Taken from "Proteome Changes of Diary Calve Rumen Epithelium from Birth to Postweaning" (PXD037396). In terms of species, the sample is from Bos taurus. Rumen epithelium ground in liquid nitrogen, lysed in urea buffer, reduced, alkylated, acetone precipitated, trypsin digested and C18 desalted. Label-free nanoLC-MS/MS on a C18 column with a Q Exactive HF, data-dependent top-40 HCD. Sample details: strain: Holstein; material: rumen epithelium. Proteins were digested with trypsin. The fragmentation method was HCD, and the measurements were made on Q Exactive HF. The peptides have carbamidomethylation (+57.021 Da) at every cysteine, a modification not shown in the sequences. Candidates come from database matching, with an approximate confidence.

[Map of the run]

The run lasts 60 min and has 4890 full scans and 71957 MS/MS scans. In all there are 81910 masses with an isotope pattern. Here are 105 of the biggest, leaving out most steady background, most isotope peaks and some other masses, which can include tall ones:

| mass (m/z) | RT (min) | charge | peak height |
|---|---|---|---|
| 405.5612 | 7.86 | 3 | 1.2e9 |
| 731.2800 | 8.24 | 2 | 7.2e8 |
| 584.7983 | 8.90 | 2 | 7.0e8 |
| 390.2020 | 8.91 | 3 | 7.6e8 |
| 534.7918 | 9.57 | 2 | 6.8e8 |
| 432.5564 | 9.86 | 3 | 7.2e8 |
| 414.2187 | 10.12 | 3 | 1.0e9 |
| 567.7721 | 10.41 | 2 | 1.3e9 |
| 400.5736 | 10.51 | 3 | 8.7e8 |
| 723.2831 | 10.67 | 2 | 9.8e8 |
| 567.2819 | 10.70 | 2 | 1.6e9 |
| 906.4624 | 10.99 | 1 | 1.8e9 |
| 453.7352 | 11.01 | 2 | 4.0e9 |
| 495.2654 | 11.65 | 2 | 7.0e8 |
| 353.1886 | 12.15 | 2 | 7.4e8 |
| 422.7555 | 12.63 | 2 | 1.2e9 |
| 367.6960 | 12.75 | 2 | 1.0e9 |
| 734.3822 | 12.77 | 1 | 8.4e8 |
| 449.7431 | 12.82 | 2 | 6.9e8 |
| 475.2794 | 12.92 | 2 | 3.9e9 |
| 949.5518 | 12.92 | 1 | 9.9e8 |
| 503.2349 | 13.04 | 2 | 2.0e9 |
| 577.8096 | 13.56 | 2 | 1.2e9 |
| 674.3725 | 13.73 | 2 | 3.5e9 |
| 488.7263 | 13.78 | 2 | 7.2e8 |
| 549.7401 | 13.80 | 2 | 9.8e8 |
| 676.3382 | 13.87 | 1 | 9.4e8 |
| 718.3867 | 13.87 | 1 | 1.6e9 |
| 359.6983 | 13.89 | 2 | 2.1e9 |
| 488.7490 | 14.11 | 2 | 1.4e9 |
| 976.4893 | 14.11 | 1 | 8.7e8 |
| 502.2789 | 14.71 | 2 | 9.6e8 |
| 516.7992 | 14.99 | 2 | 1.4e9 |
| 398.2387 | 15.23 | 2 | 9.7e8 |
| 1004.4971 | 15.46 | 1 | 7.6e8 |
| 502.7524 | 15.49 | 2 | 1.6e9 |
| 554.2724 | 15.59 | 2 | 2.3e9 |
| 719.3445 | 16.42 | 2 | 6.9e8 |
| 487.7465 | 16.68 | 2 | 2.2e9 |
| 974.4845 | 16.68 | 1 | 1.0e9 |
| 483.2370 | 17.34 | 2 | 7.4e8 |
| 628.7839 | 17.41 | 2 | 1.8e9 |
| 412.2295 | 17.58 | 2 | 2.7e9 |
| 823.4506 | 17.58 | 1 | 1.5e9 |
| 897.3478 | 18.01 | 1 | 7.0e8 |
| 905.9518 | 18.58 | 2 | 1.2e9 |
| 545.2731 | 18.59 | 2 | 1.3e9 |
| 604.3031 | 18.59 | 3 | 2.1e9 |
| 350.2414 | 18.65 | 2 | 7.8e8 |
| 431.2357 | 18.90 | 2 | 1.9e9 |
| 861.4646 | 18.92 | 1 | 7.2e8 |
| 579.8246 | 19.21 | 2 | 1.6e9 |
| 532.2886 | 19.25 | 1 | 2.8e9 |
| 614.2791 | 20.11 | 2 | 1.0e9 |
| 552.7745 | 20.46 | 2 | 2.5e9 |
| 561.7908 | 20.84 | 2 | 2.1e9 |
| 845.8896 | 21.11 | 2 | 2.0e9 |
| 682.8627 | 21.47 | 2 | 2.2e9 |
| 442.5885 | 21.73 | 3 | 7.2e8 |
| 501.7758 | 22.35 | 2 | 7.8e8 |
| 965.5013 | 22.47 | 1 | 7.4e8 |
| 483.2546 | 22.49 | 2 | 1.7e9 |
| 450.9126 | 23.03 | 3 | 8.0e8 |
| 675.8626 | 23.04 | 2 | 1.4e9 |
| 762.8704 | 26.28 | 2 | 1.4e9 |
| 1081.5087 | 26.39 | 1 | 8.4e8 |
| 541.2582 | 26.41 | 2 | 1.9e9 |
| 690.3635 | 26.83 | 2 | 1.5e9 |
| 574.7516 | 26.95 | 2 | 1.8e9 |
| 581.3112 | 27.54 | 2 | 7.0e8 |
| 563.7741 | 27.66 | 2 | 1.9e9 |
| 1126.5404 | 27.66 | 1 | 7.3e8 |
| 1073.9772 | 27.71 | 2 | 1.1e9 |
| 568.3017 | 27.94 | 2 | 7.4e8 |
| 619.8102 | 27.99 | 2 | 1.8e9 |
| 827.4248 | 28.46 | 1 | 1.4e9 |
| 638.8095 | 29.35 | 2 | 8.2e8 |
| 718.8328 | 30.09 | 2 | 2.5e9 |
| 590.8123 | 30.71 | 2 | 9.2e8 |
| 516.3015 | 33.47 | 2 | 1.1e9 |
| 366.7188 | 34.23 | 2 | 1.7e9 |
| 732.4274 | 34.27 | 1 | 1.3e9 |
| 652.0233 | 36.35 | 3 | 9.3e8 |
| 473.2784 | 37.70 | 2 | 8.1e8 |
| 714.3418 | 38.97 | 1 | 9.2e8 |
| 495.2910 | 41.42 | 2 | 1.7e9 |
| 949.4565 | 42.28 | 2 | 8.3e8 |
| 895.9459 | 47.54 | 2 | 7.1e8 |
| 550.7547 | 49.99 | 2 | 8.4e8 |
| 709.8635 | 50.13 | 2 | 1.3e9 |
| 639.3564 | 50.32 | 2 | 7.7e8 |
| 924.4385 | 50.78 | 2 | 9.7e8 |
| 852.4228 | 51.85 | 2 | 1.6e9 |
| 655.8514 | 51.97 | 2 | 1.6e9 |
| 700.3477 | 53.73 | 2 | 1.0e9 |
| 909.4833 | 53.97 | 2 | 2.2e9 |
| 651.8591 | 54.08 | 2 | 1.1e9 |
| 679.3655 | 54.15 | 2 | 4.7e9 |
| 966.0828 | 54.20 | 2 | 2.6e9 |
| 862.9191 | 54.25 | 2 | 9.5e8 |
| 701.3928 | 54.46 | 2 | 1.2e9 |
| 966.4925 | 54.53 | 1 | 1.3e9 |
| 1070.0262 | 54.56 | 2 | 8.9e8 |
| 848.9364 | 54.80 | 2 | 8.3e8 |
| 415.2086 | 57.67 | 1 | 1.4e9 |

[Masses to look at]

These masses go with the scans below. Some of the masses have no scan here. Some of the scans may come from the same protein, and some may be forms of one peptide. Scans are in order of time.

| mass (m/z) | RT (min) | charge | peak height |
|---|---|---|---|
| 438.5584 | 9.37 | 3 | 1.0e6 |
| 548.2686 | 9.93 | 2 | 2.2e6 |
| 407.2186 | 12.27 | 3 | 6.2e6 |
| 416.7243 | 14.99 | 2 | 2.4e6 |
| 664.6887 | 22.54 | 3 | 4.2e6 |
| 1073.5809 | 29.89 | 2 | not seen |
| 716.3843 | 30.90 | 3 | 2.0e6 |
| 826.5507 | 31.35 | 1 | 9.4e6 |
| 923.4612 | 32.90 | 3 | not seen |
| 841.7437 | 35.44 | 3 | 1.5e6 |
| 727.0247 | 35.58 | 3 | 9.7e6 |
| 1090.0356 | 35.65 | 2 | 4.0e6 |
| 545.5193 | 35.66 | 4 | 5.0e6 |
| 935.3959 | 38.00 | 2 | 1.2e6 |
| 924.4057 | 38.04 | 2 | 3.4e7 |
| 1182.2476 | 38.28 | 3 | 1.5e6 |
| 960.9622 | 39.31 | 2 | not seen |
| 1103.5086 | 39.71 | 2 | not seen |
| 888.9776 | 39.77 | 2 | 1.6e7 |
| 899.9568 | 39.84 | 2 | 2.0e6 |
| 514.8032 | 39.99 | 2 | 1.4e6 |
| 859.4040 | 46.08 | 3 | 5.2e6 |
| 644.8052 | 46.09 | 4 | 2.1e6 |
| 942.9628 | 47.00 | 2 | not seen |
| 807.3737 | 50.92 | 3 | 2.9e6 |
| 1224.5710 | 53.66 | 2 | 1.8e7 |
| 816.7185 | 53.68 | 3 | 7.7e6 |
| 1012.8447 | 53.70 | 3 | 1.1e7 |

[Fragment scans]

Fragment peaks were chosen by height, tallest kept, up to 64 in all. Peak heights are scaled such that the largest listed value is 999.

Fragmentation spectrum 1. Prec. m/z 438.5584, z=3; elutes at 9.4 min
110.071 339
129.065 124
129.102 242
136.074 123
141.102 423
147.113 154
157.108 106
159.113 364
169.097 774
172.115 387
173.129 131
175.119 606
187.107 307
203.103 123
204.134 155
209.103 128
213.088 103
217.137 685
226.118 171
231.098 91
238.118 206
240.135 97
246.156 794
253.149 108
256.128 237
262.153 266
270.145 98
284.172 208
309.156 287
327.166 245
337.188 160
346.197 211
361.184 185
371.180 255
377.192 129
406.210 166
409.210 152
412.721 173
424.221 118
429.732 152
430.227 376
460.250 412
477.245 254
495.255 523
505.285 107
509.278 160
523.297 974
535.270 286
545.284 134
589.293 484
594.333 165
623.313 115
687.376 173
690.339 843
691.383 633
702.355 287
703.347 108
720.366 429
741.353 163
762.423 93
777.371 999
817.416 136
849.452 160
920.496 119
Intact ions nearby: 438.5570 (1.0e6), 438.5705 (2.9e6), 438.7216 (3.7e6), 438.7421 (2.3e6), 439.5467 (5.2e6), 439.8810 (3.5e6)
Ranked matches:
1. MISSAHNVAAQGK, probability 75%
Source protein: Rab GDP dissociation inhibitor beta (GDI2, P50397), if the peptide is right
Annotated peaks: imm(H) 110.071; y_1-H2O 129.102; y_1 147.113; y_2-NH3 187.107; y_2 204.134; a_2 217.137; y_8^2 412.721; y_11^2 535.270; y_7 687.376

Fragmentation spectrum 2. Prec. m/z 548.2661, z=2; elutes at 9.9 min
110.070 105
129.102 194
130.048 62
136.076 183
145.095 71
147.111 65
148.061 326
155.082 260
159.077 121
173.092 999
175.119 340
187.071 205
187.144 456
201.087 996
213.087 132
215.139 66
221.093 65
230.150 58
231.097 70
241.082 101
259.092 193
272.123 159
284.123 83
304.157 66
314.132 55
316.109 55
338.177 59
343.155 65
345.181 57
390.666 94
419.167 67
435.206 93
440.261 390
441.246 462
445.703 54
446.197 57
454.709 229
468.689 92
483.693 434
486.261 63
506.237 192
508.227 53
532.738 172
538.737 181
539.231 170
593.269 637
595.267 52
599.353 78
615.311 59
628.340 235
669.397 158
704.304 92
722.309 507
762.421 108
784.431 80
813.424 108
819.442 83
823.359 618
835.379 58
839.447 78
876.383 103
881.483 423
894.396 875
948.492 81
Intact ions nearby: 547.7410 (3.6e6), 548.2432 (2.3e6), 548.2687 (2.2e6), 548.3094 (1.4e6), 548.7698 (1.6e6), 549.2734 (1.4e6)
Ranked matches:
1. KKNDIYGEE, probability 90%
Source protein: Rab GDP dissociation inhibitor beta (GDI2, P50397)
Annotated peaks: y_1-H2O 130.048; imm(Y) 136.076; y_1 148.061; y_2-H2O 259.092; y_3-H2O 316.109; b_4 486.261; b_5 599.353; b_6 762.421; b_7 819.442; b_8 948.492

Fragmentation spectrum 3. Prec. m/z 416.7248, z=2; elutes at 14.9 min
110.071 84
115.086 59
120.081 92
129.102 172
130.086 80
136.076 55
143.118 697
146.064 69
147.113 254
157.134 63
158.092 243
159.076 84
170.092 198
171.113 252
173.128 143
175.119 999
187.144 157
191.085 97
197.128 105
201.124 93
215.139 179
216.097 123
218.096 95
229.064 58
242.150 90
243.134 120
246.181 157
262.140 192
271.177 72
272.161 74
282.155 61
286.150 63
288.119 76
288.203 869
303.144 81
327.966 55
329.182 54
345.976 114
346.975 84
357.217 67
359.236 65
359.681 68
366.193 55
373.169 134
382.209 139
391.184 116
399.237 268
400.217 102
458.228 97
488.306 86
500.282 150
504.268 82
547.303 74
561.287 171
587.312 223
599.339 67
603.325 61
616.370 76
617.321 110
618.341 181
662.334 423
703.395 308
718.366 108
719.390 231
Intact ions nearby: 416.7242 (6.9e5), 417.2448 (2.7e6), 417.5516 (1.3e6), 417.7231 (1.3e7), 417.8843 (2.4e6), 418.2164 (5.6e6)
Ranked matches:
1. GITGIEDK, probability 99%
Source protein: Transketolase (TKT, Q6B855)
Annotated peaks: y_1-H2O 129.102; y_1-NH3 130.086; a_2 143.118; y_1 147.113; b_2 171.113; y_2 262.140; b_3 272.161; b_4 329.182; y_3-H2O 373.169; y_3 391.184; y_4 504.268; y_5 561.287; y_6 662.334

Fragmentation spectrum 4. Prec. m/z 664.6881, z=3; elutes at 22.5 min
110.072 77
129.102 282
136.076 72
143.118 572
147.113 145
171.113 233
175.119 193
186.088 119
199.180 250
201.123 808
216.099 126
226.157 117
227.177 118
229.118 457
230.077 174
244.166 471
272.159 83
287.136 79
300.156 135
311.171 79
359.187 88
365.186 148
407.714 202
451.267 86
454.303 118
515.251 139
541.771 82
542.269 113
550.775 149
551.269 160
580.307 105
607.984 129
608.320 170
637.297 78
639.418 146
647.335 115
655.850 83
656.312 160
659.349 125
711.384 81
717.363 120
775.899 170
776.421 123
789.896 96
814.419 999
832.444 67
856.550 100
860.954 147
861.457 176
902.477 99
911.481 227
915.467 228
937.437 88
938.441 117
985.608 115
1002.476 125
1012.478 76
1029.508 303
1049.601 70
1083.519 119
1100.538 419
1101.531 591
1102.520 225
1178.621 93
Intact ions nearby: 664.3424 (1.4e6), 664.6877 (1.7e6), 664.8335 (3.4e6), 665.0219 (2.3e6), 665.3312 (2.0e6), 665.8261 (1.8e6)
Compared with scan 3, this peptide measures about 1159.61 Da heavier. The peaks in common include that scan's b_2, b_3 and y_1.
Ranked matches:
1. GITGIEDKESWHGKPLPK, probability 99%
Source protein: Transketolase (TKT, Q6B855)
Annotated peaks: imm(H) 110.072; y_1-H2O 129.102; a_2 143.118; y_1 147.113; b_2 171.113; y_2-H2O 226.157; y_2 244.166; b_3 272.159; internal-GIE 300.156; b_4-H2O 311.171; b_8^2 407.714; y_4 454.303; y_16^3 607.984; y_16^3 isotope 608.320; y_6 639.418; y_12^2 711.384; y_13^2 775.899; b_8 814.419; y_14^2 832.444; y_15^2 860.954; y_15^2 isotope 861.457; y_16-H2O^2 902.477; y_16^2 911.481; b_10-H2O 1012.478; y_9 1049.601; y_10 1178.621

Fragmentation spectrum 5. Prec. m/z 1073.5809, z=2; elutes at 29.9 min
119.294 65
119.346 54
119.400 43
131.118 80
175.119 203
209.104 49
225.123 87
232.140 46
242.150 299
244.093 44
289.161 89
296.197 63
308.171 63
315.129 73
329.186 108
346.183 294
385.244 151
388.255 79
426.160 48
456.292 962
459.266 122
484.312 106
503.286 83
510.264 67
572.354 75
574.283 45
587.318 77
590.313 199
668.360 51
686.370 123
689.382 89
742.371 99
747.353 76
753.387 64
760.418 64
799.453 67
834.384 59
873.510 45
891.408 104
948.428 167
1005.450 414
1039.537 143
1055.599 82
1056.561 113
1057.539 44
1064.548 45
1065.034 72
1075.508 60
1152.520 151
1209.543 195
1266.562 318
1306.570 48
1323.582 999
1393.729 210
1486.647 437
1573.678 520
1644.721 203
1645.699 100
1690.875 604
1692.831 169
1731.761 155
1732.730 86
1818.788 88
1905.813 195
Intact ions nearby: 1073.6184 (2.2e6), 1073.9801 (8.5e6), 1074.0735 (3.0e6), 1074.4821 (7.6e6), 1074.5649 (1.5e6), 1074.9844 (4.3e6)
Ranked matches:
1. AHVIVMAATNRPNSIDPALR, probability 60%
Source protein: Transitional endoplasmic reticulum ATPase (VCP, Q3ZBT1), if the peptide is right
Annotated peaks: y_1 175.119; b_2 209.104; b_3 308.171; y_4 456.292; y_12-H2O^2 668.360; b_16 1690.875
Probably mixed in: LQSSSASYGGGFGGGSCQLGGGR (2+, m/z 1073.98): y_2 232.140; b_2 242.150; y_3 289.161; y_4 346.183; y_5 459.266; b_6 574.283; y_7 747.353; y_8 834.384; y_9 891.408; y_10 948.428; y_11 1005.450; y_12 1152.520; y_13 1209.543; y_14 1266.562; y_15 1323.582; y_16 1486.647; y_17 1573.678; y_18 1644.721; y_20 1818.788; y_21 1905.813

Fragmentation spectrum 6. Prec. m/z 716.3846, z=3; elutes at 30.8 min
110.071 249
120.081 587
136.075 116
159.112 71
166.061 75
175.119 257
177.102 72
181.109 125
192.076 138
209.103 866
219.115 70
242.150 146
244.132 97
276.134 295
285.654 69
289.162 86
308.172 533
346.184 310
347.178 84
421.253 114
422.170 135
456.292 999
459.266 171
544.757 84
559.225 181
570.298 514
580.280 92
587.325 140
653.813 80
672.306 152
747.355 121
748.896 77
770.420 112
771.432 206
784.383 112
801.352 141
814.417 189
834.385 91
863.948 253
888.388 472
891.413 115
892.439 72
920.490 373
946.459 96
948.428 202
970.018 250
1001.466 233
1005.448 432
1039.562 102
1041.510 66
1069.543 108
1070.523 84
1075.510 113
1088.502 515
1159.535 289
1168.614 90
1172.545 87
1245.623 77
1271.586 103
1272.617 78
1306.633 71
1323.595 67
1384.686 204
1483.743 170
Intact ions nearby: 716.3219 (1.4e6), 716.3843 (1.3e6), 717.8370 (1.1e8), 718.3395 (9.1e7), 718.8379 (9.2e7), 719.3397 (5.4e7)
Ranked matches:
1. AHVIVMAATNRPN(deam)SIDPALR, probability 45%
2. AHVIVMAATN(deam)RPNSIDPALR, probability 40%
The fragments leave the site open.
Source protein: Transitional endoplasmic reticulum ATPase (VCP, Q3ZBT1)
Annotated peaks (best match): imm(H) 110.071; y_1 175.119; a_2 181.109; b_2 209.103; b_3 308.172; b_4 421.253; y_4 456.292; y_14^2 748.896; y_7 771.432; y_15^2 814.417; y_16^2 863.948; y_17^2 920.490; y_18^2 970.018

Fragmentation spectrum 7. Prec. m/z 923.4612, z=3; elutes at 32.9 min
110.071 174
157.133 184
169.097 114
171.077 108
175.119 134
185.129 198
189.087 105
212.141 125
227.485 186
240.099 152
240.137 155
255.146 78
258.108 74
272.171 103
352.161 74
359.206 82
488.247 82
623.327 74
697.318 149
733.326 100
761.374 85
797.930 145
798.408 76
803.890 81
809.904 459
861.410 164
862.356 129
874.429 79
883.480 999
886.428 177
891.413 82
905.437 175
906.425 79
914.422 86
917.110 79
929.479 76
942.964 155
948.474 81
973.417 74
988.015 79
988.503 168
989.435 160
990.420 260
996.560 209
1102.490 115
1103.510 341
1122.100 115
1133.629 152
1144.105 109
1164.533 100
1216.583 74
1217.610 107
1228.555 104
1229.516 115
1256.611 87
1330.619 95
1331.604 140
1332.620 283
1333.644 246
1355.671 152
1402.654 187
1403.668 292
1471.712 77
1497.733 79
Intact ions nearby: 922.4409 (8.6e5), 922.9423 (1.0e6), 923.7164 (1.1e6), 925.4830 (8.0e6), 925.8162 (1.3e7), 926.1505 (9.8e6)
Ranked matches:
1. GCGPEKDHVYLQLHHLPPAQLAMR picked at isotope +1, probability 80%
Source protein: Succinate dehydrogenase [ubiquinone] flavoprotein subunit, mitochondrial (SDHA, P31039), if the peptide is right
Annotated peaks: imm(H) 110.071; y_1 175.119; internal-DHV 352.161; y_8 883.480; b_15^2 886.428; b_16^2 942.964; y_9 996.560; y_10 1133.629; y_23^2 1355.671; b_13 1497.733

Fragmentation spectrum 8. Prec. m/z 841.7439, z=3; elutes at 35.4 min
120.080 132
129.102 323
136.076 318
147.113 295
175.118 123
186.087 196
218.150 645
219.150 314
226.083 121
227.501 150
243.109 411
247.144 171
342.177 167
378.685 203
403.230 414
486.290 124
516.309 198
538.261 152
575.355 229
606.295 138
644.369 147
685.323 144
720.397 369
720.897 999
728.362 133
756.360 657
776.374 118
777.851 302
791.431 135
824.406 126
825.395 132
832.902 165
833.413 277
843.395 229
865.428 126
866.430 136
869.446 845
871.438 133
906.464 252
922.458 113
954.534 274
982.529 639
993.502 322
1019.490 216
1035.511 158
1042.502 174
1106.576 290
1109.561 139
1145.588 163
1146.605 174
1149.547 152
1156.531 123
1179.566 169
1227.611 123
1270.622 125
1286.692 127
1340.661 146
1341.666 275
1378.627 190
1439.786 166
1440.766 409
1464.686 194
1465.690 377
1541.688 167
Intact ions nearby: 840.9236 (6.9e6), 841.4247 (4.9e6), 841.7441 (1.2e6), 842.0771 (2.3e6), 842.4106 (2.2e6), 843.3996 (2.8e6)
Ranked matches:
1. TSRPENAIIYNN(deam)NEDFQIGQAK, probability 45%
2. TSRPENAIIYN(deam)NNEDFQIGQAK, probability 45%
3. TSRPENAIIYNNNEDFQIGQAK picked at isotope +1, probability 5%
Source protein: a variant or close relative of Transketolase (TKT, Q6B855)
Annotated peaks (best match): imm(F) 120.080; y_1-H2O 129.102; imm(Y) 136.076; y_1 147.113; y_2 218.150; b_7^2 378.685; y_4 403.230; y_5 516.309; y_6 644.369; b_6 685.323; a_7 728.362; b_7 756.360; y_7 791.431; b_8 869.446; y_8 906.464; a_9 954.534; b_9 982.529; y_9 1035.511; b_10 1145.588; y_10 1149.547; y_12 1378.627; y_13 1541.688

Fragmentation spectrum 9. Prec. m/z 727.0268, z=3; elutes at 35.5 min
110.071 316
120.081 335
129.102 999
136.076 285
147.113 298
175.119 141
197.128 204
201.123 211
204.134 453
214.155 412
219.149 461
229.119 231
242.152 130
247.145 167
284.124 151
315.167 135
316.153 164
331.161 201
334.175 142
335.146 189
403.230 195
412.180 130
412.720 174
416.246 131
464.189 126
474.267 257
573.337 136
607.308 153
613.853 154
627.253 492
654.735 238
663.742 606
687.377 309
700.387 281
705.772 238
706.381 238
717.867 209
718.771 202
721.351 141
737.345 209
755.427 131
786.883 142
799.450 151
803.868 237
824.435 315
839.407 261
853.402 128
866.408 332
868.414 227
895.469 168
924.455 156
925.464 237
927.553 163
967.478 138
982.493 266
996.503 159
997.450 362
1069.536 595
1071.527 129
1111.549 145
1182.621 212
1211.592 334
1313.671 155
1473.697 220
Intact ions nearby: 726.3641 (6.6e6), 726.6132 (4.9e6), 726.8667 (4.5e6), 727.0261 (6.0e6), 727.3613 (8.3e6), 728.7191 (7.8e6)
Ranked matches:
1. KSDIYVCMISSAHNVAAQGK, probability 99%
Source protein: Rab GDP dissociation inhibitor beta (GDI2, P50397)
Annotated peaks: imm(H) 110.071; y_1-H2O 129.102; imm(Y) 136.076; y_1 147.113; internal-IS 201.123; y_2 204.134; internal-DI 229.119; internal-VAA 242.152; y_3-NH3 315.167; internal-SDI 316.153; b_3 331.161; y_4 403.230; y_8^2 412.720; y_5 474.267; y_6 573.337; b_5 607.308; y_7 687.377; b_6 706.381; p-NH3^3 721.351; y_14^2 737.345; y_15^2 786.883; b_14^2 803.868; y_8 824.435; b_15^2 853.402; b_7 866.408; y_16^2 868.414; y_9 895.469; y_10 982.493; b_8 997.450; y_11 1069.536; y_12 1182.621; y_13 1313.671; y_14 1473.697

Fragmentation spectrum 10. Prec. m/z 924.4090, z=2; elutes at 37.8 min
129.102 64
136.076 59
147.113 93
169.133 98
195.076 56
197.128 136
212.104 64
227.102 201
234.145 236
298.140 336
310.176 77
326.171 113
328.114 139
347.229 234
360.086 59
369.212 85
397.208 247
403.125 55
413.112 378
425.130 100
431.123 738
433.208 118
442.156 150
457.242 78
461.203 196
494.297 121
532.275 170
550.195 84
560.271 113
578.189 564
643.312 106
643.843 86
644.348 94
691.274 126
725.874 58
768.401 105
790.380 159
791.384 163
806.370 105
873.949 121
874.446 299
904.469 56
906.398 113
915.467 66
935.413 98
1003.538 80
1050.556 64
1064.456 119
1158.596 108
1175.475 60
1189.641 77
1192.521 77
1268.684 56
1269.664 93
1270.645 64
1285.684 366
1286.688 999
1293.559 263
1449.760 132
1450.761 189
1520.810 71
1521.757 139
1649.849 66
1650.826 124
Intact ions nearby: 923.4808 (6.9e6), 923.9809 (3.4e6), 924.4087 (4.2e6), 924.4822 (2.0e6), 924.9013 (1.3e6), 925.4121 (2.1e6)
Ranked matches:
1. NPDDITQEEYGEFYK, probability 90%
Source protein: Heat shock protein HSP 90-beta (HSP90AB1, Q76LV1)
Annotated peaks: y_1-H2O 129.102; imm(Y) 136.076; y_1 147.113; b_2-NH3 195.076; b_2 212.104; y_2 310.176; b_4-NH3 425.130; b_4 442.156; y_3 457.242; y_5 643.312; y_6 806.370; y_7 935.413; y_8 1064.456; y_9 1192.521; y_10 1293.559

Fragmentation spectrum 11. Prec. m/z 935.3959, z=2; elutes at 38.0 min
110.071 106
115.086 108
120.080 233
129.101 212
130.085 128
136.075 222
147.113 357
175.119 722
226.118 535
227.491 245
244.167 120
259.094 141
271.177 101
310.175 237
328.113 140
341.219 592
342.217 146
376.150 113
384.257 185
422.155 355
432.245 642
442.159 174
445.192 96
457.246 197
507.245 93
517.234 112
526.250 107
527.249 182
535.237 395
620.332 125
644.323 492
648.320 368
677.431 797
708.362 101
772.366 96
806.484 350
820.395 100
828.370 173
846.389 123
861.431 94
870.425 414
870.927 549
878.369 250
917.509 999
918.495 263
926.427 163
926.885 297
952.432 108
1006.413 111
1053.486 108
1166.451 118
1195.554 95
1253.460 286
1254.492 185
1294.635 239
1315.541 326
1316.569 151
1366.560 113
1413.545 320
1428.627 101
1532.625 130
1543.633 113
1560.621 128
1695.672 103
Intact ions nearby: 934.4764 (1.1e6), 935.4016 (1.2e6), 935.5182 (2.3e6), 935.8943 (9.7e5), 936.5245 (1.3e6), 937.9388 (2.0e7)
Compared with scan 10, this peptide measures about 21.97 Da heavier. Shared peaks include scan 10's b_4, y_1, y_2 and y_3. Shifted by that mass: that scan's y_10 to 1315.541.
Ranked matches:
1. NPDDITQEEYGEFYK with a sodium ion in place of a proton (+21.982 Da) (unlocalised), probability 90%
Source protein: Heat shock protein HSP 90-beta (HSP90AB1, Q76LV1)
Annotated peaks: imm(F) 120.080; y_1-H2O 129.101; y_1-NH3 130.085; imm(Y) 136.075; y_1 147.113; y_2 310.175; internal-PDD 328.113; internal-EEY 422.155; b_4 442.159; internal-DDIT 445.192; y_3 457.246; y_6 828.370; y_14^2 878.369; p-NH3^2 926.885; y_10 1315.541; b_12 1413.545; y_11 1428.627; y_12 1543.633; b_13 1560.621

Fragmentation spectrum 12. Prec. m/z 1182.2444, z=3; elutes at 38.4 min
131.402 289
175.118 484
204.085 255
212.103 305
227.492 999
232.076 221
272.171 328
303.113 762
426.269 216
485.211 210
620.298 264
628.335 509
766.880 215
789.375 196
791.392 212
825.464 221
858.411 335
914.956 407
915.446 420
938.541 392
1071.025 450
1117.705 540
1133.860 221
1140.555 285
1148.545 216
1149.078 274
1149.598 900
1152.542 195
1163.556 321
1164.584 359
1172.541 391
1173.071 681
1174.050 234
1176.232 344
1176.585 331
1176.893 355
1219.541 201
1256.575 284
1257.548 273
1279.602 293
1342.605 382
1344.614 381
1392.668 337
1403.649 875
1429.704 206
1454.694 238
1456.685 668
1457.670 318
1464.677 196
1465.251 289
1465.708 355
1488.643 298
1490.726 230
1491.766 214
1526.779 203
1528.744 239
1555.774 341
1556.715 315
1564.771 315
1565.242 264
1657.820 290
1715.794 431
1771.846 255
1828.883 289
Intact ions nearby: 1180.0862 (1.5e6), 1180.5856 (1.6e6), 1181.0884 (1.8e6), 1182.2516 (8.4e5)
Ranked matches:
1. ACALSIAESCRPGDKVPSIKPNAGEESVMNLDK picked at isotope +1, probability 90%
Source protein: Succinate dehydrogenase [ubiquinone] flavoprotein subunit, mitochondrial (SDHA, P31039)
Annotated peaks: b_2 232.076; b_3 303.113; internal-PSIK 426.269; b_5-H2O 485.211; y_5 620.298; y_7-NH3 789.375; b_16^2 858.411; y_17^2 914.956; b_20^2 1071.025; p-NH3^3 1176.232; b_22^2 1176.585; b_11 1219.541; y_13 1403.649; y_27^2 1464.677; b_14 1488.643; y_29-H2O^2 1555.774; y_29^2 1564.771; b_16 1715.794; y_17 1828.883

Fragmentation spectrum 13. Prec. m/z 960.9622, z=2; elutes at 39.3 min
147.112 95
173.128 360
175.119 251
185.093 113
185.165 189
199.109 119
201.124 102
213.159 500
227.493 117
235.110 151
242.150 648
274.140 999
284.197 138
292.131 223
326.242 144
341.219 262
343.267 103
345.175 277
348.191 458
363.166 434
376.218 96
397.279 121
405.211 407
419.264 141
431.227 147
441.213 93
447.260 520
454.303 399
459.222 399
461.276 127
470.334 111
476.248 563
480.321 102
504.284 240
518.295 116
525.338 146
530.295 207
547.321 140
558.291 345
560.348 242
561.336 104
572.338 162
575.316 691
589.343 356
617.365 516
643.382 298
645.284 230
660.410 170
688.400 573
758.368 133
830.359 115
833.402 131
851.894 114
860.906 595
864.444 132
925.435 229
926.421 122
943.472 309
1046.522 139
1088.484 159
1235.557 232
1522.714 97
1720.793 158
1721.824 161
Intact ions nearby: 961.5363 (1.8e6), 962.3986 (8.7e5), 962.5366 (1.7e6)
Ranked matches:
1. SIPTSTVFYPSDGVATEK + a sodium ion in place of a proton (+21.982 Da) (site open), probability 40%
Source protein: a variant or close relative of Transketolase (TKT, Q6B855), if the peptide is right
Annotated peaks: y_1 147.112; a_2 173.128; b_2 201.124; y_16-H2O^2 851.894; y_16^2 860.906; y_9 925.435; y_10 1088.484; y_11 1235.557; y_14 1522.714; y_16 1720.793

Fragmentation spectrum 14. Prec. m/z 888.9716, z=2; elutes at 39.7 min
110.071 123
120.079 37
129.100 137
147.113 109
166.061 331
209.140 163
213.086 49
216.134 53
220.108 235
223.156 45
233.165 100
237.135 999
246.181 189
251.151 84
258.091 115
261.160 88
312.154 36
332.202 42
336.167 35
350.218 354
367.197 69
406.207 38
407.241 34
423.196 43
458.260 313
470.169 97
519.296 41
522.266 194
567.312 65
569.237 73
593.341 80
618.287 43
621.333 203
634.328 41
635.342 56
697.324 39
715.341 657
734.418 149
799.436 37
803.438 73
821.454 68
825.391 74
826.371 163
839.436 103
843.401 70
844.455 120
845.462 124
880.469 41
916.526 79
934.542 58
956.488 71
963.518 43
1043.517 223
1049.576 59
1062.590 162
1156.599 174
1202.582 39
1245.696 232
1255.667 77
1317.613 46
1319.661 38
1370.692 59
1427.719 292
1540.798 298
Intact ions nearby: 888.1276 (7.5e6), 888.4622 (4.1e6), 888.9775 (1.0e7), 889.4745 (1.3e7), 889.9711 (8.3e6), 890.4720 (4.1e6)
Ranked matches:
1. VHLGDVISIQPCPDVK, probability 99%
Source protein: Transitional endoplasmic reticulum ATPase (VCP, Q3ZBT1)
Annotated peaks: imm(H) 110.071; y_1 147.113; a_2 209.140; internal-PD 213.086; internal-HL-CO 223.156; b_2 237.135; y_2 246.181; internal-HL 251.151; internal-PC 258.091; internal-PDV 312.154; b_3 350.218; b_4 407.241; internal-HLGD 423.196; y_4 458.260; internal-PCPD 470.169; b_5 522.266; internal-PCPDV 569.237; a_6 593.341; y_5 618.287; b_6 621.333; y_6-H2O 697.324; y_6 715.341; b_7 734.418; b_8-H2O 803.438; b_8 821.454; y_7-H2O 825.391; y_7-NH3 826.371; y_15^2 839.436; y_7 843.401; b_9-H2O 916.526; b_9 934.542; y_8 956.488; y_9 1043.517; b_10 1062.590; y_10 1156.599; y_11 1255.667; b_12 1319.661; y_12 1370.692; y_13 1427.719; y_14 1540.798

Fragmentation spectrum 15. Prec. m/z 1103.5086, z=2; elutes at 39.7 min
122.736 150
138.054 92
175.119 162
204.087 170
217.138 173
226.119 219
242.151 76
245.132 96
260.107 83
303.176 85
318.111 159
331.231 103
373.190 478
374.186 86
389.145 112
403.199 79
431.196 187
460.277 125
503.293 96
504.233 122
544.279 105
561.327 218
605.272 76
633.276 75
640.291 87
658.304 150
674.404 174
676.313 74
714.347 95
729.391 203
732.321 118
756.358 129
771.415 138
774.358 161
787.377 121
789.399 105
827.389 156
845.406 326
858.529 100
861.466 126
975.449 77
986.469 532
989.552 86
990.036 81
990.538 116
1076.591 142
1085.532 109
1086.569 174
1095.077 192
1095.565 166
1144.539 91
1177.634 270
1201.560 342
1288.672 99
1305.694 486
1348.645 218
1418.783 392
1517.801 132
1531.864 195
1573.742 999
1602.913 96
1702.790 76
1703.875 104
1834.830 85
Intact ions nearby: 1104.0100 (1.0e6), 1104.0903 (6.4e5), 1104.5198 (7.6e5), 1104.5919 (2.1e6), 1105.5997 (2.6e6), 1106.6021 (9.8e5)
Ranked matches:
1. MIQMEPQFGGTPCPETVQR, probability 99%
Source protein: Spondin-1 (SPON1, Q9GLX9)
Annotated peaks: y_1 175.119; a_2 217.138; b_2 245.132; y_2 303.176; b_3 373.190; y_4 503.293; b_4 504.233; b_5 633.276; y_6 729.391; y_14^2 787.377; y_8 986.469; y_10 1144.539; y_11 1201.560; y_12 1348.645; y_14 1573.742; y_15 1702.790

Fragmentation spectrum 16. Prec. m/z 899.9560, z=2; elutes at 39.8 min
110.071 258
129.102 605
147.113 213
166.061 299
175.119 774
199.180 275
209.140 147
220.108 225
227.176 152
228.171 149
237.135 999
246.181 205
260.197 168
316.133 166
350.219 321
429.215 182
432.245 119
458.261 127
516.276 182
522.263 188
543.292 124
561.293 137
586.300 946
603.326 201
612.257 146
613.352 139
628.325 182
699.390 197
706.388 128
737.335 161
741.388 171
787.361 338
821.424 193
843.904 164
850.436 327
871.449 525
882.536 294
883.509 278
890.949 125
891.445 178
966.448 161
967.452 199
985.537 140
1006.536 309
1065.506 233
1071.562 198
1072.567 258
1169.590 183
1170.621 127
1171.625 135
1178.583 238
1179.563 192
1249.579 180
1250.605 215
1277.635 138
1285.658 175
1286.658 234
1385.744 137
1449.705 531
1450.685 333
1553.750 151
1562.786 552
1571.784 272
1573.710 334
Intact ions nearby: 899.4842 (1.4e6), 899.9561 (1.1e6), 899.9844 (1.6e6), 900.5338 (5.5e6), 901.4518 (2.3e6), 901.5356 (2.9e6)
Relative to scan 14, the neutral mass is about 21.97 Da heavier. Recurring here: that scan's b_2, b_3, b_5, y_1 and y_2. Shifted by that mass: scan 14's y_9 to 1065.506, y_10 to 1178.583, y_11 to 1277.635, y_13 to 1449.705, y_14 to 1562.786.
Ranked matches:
1. VHLGDVISIQPCPDVK plus a sodium ion in place of a proton (+21.982 Da), site not determined, probability 90%
Source protein: Transitional endoplasmic reticulum ATPase (VCP, Q3ZBT1)
Annotated peaks: imm(H) 110.071; y_1-H2O 129.102; y_1 147.113; a_2 209.140; y_2-H2O 228.171; b_2 237.135; y_2 246.181; b_3 350.219; b_5 522.263; b_6-H2O 603.326; y_6 737.335; y_15^2 850.436; p-H2O^2 890.949; p-NH3^2 891.445; y_9 1065.506; y_10 1178.583; y_11 1277.635; y_13 1449.705; b_14 1553.750; y_14 1562.786

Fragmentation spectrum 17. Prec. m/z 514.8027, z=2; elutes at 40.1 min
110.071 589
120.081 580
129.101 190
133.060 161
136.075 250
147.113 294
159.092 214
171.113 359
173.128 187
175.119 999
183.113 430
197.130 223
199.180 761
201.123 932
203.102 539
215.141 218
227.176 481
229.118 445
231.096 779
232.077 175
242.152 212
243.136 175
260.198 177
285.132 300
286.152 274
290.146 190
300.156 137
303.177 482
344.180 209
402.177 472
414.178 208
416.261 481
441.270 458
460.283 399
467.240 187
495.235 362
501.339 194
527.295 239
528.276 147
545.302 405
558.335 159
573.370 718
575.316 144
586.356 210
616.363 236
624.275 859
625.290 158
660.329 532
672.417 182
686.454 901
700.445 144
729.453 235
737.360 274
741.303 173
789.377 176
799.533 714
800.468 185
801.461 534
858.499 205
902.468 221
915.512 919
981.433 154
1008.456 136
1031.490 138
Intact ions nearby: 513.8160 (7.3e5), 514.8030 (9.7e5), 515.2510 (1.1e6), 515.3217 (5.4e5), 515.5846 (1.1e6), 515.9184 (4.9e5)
Ranked matches:
1. IGELDLQLK, probability 90%
Source protein: Focadhesin (FOCAD, A0A3Q1MN26)
Annotated peaks: y_1-H2O 129.101; y_1 147.113; b_2 171.113; y_2 260.198; b_3 300.156; y_4 501.339; b_5 528.276; y_5 616.363; y_6 729.453; y_7 858.499; y_8 915.512

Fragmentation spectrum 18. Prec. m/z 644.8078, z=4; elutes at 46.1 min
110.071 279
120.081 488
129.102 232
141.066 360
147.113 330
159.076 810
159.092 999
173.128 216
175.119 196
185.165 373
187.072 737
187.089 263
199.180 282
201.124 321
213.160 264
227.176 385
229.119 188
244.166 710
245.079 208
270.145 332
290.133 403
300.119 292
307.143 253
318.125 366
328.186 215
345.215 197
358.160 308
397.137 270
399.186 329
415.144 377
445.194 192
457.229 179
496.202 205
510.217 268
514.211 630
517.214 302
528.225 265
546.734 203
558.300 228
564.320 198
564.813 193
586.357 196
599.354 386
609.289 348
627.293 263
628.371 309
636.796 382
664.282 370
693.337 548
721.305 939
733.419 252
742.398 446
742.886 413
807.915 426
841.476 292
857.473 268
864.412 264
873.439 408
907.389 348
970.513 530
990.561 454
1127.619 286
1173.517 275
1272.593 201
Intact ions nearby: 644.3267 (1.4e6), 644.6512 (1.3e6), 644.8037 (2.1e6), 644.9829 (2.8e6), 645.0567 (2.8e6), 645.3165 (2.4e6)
Ranked matches:
1. RCEAFGWNAVIVDGHSVEELCK, probability 99%
Source protein: Transketolase (TKT, Q6B855)
Annotated peaks: imm(H) 110.071; imm(F) 120.081; y_1-H2O 129.102; y_1 147.113; b_2^2 159.076; imm(W) 159.092; y_2 307.143; internal-IVD 328.186; internal-VEE 358.160; b_7-H2O^2 445.194; b_4 517.214; b_9^2 546.734; y_11^2 636.796; b_5 664.282; y_12^2 693.337; b_6 721.305; y_13^2 742.886; y_7 864.412; b_7 907.389; y_10 1173.517; y_11 1272.593

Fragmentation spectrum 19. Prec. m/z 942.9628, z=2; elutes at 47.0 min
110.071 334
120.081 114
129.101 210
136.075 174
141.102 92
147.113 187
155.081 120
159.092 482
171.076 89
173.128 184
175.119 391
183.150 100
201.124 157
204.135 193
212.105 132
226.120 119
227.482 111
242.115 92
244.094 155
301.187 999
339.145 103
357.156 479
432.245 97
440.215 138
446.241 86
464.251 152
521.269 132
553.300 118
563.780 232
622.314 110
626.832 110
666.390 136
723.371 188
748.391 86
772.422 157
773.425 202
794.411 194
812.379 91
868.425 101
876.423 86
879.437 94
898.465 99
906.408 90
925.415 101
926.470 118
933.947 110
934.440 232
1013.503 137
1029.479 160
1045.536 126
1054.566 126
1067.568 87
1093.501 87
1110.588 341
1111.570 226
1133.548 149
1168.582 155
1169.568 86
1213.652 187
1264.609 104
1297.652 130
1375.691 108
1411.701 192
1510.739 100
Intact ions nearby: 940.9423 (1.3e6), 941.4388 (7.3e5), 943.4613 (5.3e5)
Ranked matches:
1. WSTVNENLFATTGYPGK, probability 99%
Source protein: Nucleoporin Nup37 (NUP37, E1BD42)
Annotated peaks: imm(F) 120.081; y_1-H2O 129.101; imm(Y) 136.075; y_1 147.113; internal-PG 155.081; imm(W) 159.092; internal-TV-CO 173.128; internal-TV 201.124; y_2 204.135; internal-NE 244.094; y_3 301.187; b_3-H2O 357.156; y_4-H2O 446.241; y_4 464.251; y_5 521.269; y_6 622.314; y_7 723.371; y_8 794.411; p-H2O^2 933.947; p-NH3^2 934.440; y_10 1054.566; y_11 1168.582; y_12 1297.652; y_13 1411.701; y_14 1510.739

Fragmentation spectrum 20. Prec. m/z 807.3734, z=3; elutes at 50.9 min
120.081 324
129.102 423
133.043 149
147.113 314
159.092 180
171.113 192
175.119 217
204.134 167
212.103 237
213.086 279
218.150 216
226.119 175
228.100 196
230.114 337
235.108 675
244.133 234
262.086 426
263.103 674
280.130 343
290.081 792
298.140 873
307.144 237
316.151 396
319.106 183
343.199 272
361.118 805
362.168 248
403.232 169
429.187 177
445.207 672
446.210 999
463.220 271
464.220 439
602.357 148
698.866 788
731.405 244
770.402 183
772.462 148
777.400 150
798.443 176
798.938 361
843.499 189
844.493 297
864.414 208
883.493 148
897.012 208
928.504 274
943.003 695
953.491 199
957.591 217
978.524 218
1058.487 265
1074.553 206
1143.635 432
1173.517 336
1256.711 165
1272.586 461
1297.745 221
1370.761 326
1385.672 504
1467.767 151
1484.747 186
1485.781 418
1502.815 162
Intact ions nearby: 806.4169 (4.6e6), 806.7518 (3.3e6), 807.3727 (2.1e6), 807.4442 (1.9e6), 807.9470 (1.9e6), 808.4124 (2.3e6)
Against scan 18, the neutral mass is about 156.10 Da lighter. The peaks in common include scan 18's y_1, y_2, y_7, y_10 and y_11. Moved by the same mass: that scan's b_4 to 361.118 (b_3 here).
Ranked matches:
1. CEAFGWNAVIVDGHSVEELCK, probability 99%
Source protein: Transketolase (TKT, Q6B855)
Annotated peaks: imm(F) 120.081; y_1-H2O 129.102; a_1 133.043; y_1 147.113; imm(W) 159.092; a_2 262.086; b_2 290.081; internal-SVE-H2O 298.140; y_2 307.144; internal-SVE 316.151; b_3 361.118; internal-GWNA 429.187; y_7 864.414; y_9 1058.487; y_10 1173.517; y_11 1272.586; y_12 1385.672; y_13 1484.747

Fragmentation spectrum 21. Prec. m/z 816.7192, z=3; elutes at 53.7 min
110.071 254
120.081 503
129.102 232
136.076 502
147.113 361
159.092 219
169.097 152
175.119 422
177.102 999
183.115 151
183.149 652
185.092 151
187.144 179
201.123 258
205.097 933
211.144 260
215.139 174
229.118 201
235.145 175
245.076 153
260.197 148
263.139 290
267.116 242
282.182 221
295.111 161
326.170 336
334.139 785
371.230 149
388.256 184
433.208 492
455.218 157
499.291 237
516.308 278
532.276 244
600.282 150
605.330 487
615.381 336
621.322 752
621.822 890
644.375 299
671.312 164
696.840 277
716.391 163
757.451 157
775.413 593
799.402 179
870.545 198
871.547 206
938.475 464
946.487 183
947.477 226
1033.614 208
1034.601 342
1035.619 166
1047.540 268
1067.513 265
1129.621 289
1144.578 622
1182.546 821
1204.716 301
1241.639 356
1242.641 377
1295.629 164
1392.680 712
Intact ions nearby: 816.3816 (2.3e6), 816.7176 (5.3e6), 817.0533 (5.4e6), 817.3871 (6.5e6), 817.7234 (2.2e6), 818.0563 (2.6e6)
Ranked matches:
1. GFEVVYMTEPIDEYCVQQLK, probability 99%
Source protein: Heat shock protein HSP 90-beta (HSP90AB1, Q76LV1)
Annotated peaks: imm(F) 120.081; y_1-H2O 129.102; imm(Y) 136.076; y_1 147.113; a_2 177.102; internal-PI-CO 183.149; internal-EV-CO 201.123; b_2 205.097; internal-PI 211.144; internal-EV 229.118; internal-VY-CO 235.145; internal-DE 245.076; y_2 260.197; internal-VY 263.139; internal-YM-CO 267.116; internal-YM 295.111; internal-PID 326.170; b_3 334.139; y_3-NH3 371.230; y_3 388.256; b_4 433.208; y_4-NH3 499.291; b_5 532.276; y_5 615.381; y_11^2 696.840; y_6 775.413; y_7 938.475; y_8 1067.513; y_9 1182.546; y_10 1295.629; y_11 1392.680

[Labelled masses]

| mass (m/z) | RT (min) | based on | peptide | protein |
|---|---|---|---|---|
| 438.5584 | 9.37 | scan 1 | MISSAHNVAAQGK (uncertain) | GDI2, if the peptide is right |
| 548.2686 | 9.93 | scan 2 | KKNDIYGEE | GDI2 |
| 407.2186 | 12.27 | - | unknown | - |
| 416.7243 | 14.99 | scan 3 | GITGIEDK | TKT |
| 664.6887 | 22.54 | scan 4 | GITGIEDKESWHGKPLPK | TKT |
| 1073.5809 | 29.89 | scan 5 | AHVIVMAATNRPNSIDPALR (uncertain) | VCP, if the peptide is right |
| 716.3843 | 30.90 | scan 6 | AHVIVMAATNRPN(deam)SIDPALR (site uncertain) | VCP |
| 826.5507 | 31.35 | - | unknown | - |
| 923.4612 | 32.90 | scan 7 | GCGPEKDHVYLQLHHLPPAQLAMR picked at isotope +1 (uncertain) | SDHA, if the peptide is right |
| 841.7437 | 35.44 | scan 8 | TSRPENAIIYNN(deam)NEDFQIGQAK (modification uncertain) | a variant or close relative of TKT |
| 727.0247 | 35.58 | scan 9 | KSDIYVCMISSAHNVAAQGK | GDI2 |
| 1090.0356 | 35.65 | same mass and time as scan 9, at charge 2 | KSDIYVCMISSAHNVAAQGK | GDI2 |
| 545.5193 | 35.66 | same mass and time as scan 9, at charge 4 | KSDIYVCMISSAHNVAAQGK | GDI2 |
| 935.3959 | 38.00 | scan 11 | NPDDITQEEYGEFYK with a sodium ion in place of a proton (+21.982 Da); the site is not settled | HSP90AB1 |
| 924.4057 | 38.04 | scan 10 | NPDDITQEEYGEFYK | HSP90AB1 |
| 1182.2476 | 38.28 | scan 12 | ACALSIAESCRPGDKVPSIKPNAGEESVMNLDK picked at isotope +1 | SDHA |
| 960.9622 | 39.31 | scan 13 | SIPTSTVFYPSDGVATEK with a sodium ion in place of a proton (+21.982 Da); the site is not settled (only a guess) | a variant or close relative of TKT, if the peptide is right |
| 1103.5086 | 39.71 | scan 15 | MIQMEPQFGGTPCPETVQR | SPON1 |
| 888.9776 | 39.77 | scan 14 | VHLGDVISIQPCPDVK | VCP |
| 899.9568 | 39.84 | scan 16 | VHLGDVISIQPCPDVK + a sodium ion in place of a proton (+21.982 Da) (site open) | VCP |
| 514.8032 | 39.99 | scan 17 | IGELDLQLK | FOCAD |
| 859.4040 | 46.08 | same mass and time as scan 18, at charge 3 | RCEAFGWNAVIVDGHSVEELCK | TKT |
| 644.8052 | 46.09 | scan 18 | RCEAFGWNAVIVDGHSVEELCK | TKT |
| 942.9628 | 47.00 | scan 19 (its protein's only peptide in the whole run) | WSTVNENLFATTGYPGK | NUP37 (rests on one peptide) |
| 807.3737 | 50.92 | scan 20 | CEAFGWNAVIVDGHSVEELCK | TKT |
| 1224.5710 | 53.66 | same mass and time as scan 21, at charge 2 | GFEVVYMTEPIDEYCVQQLK | HSP90AB1 |
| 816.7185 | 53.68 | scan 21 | GFEVVYMTEPIDEYCVQQLK | HSP90AB1 |
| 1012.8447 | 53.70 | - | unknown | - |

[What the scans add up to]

- Scans 2 and 9: 2 peptides of Rab GDP dissociation inhibitor beta (GDI2, P50397). These scans cover residues 329-348 and 437-445 of its 445 residues. Scan 1 may belong here too.
- Scans 3, 4, 8, 18 and 20: 5 peptides of Transketolase (TKT, Q6B855) or of its close relatives. Scan 13 may belong here too.
- Scans 6, 14 and 16: 2 peptides of Transitional endoplasmic reticulum ATPase (VCP, Q3ZBT1). These scans cover residues 94-109 and 339-358 of its 806 residues. Scan 5 may belong here too.
- Scans 10, 11 and 21: 2 peptides of Heat shock protein HSP 90-beta (HSP90AB1, Q76LV1). These scans cover residues 292-306 and 507-526 of its 724 residues.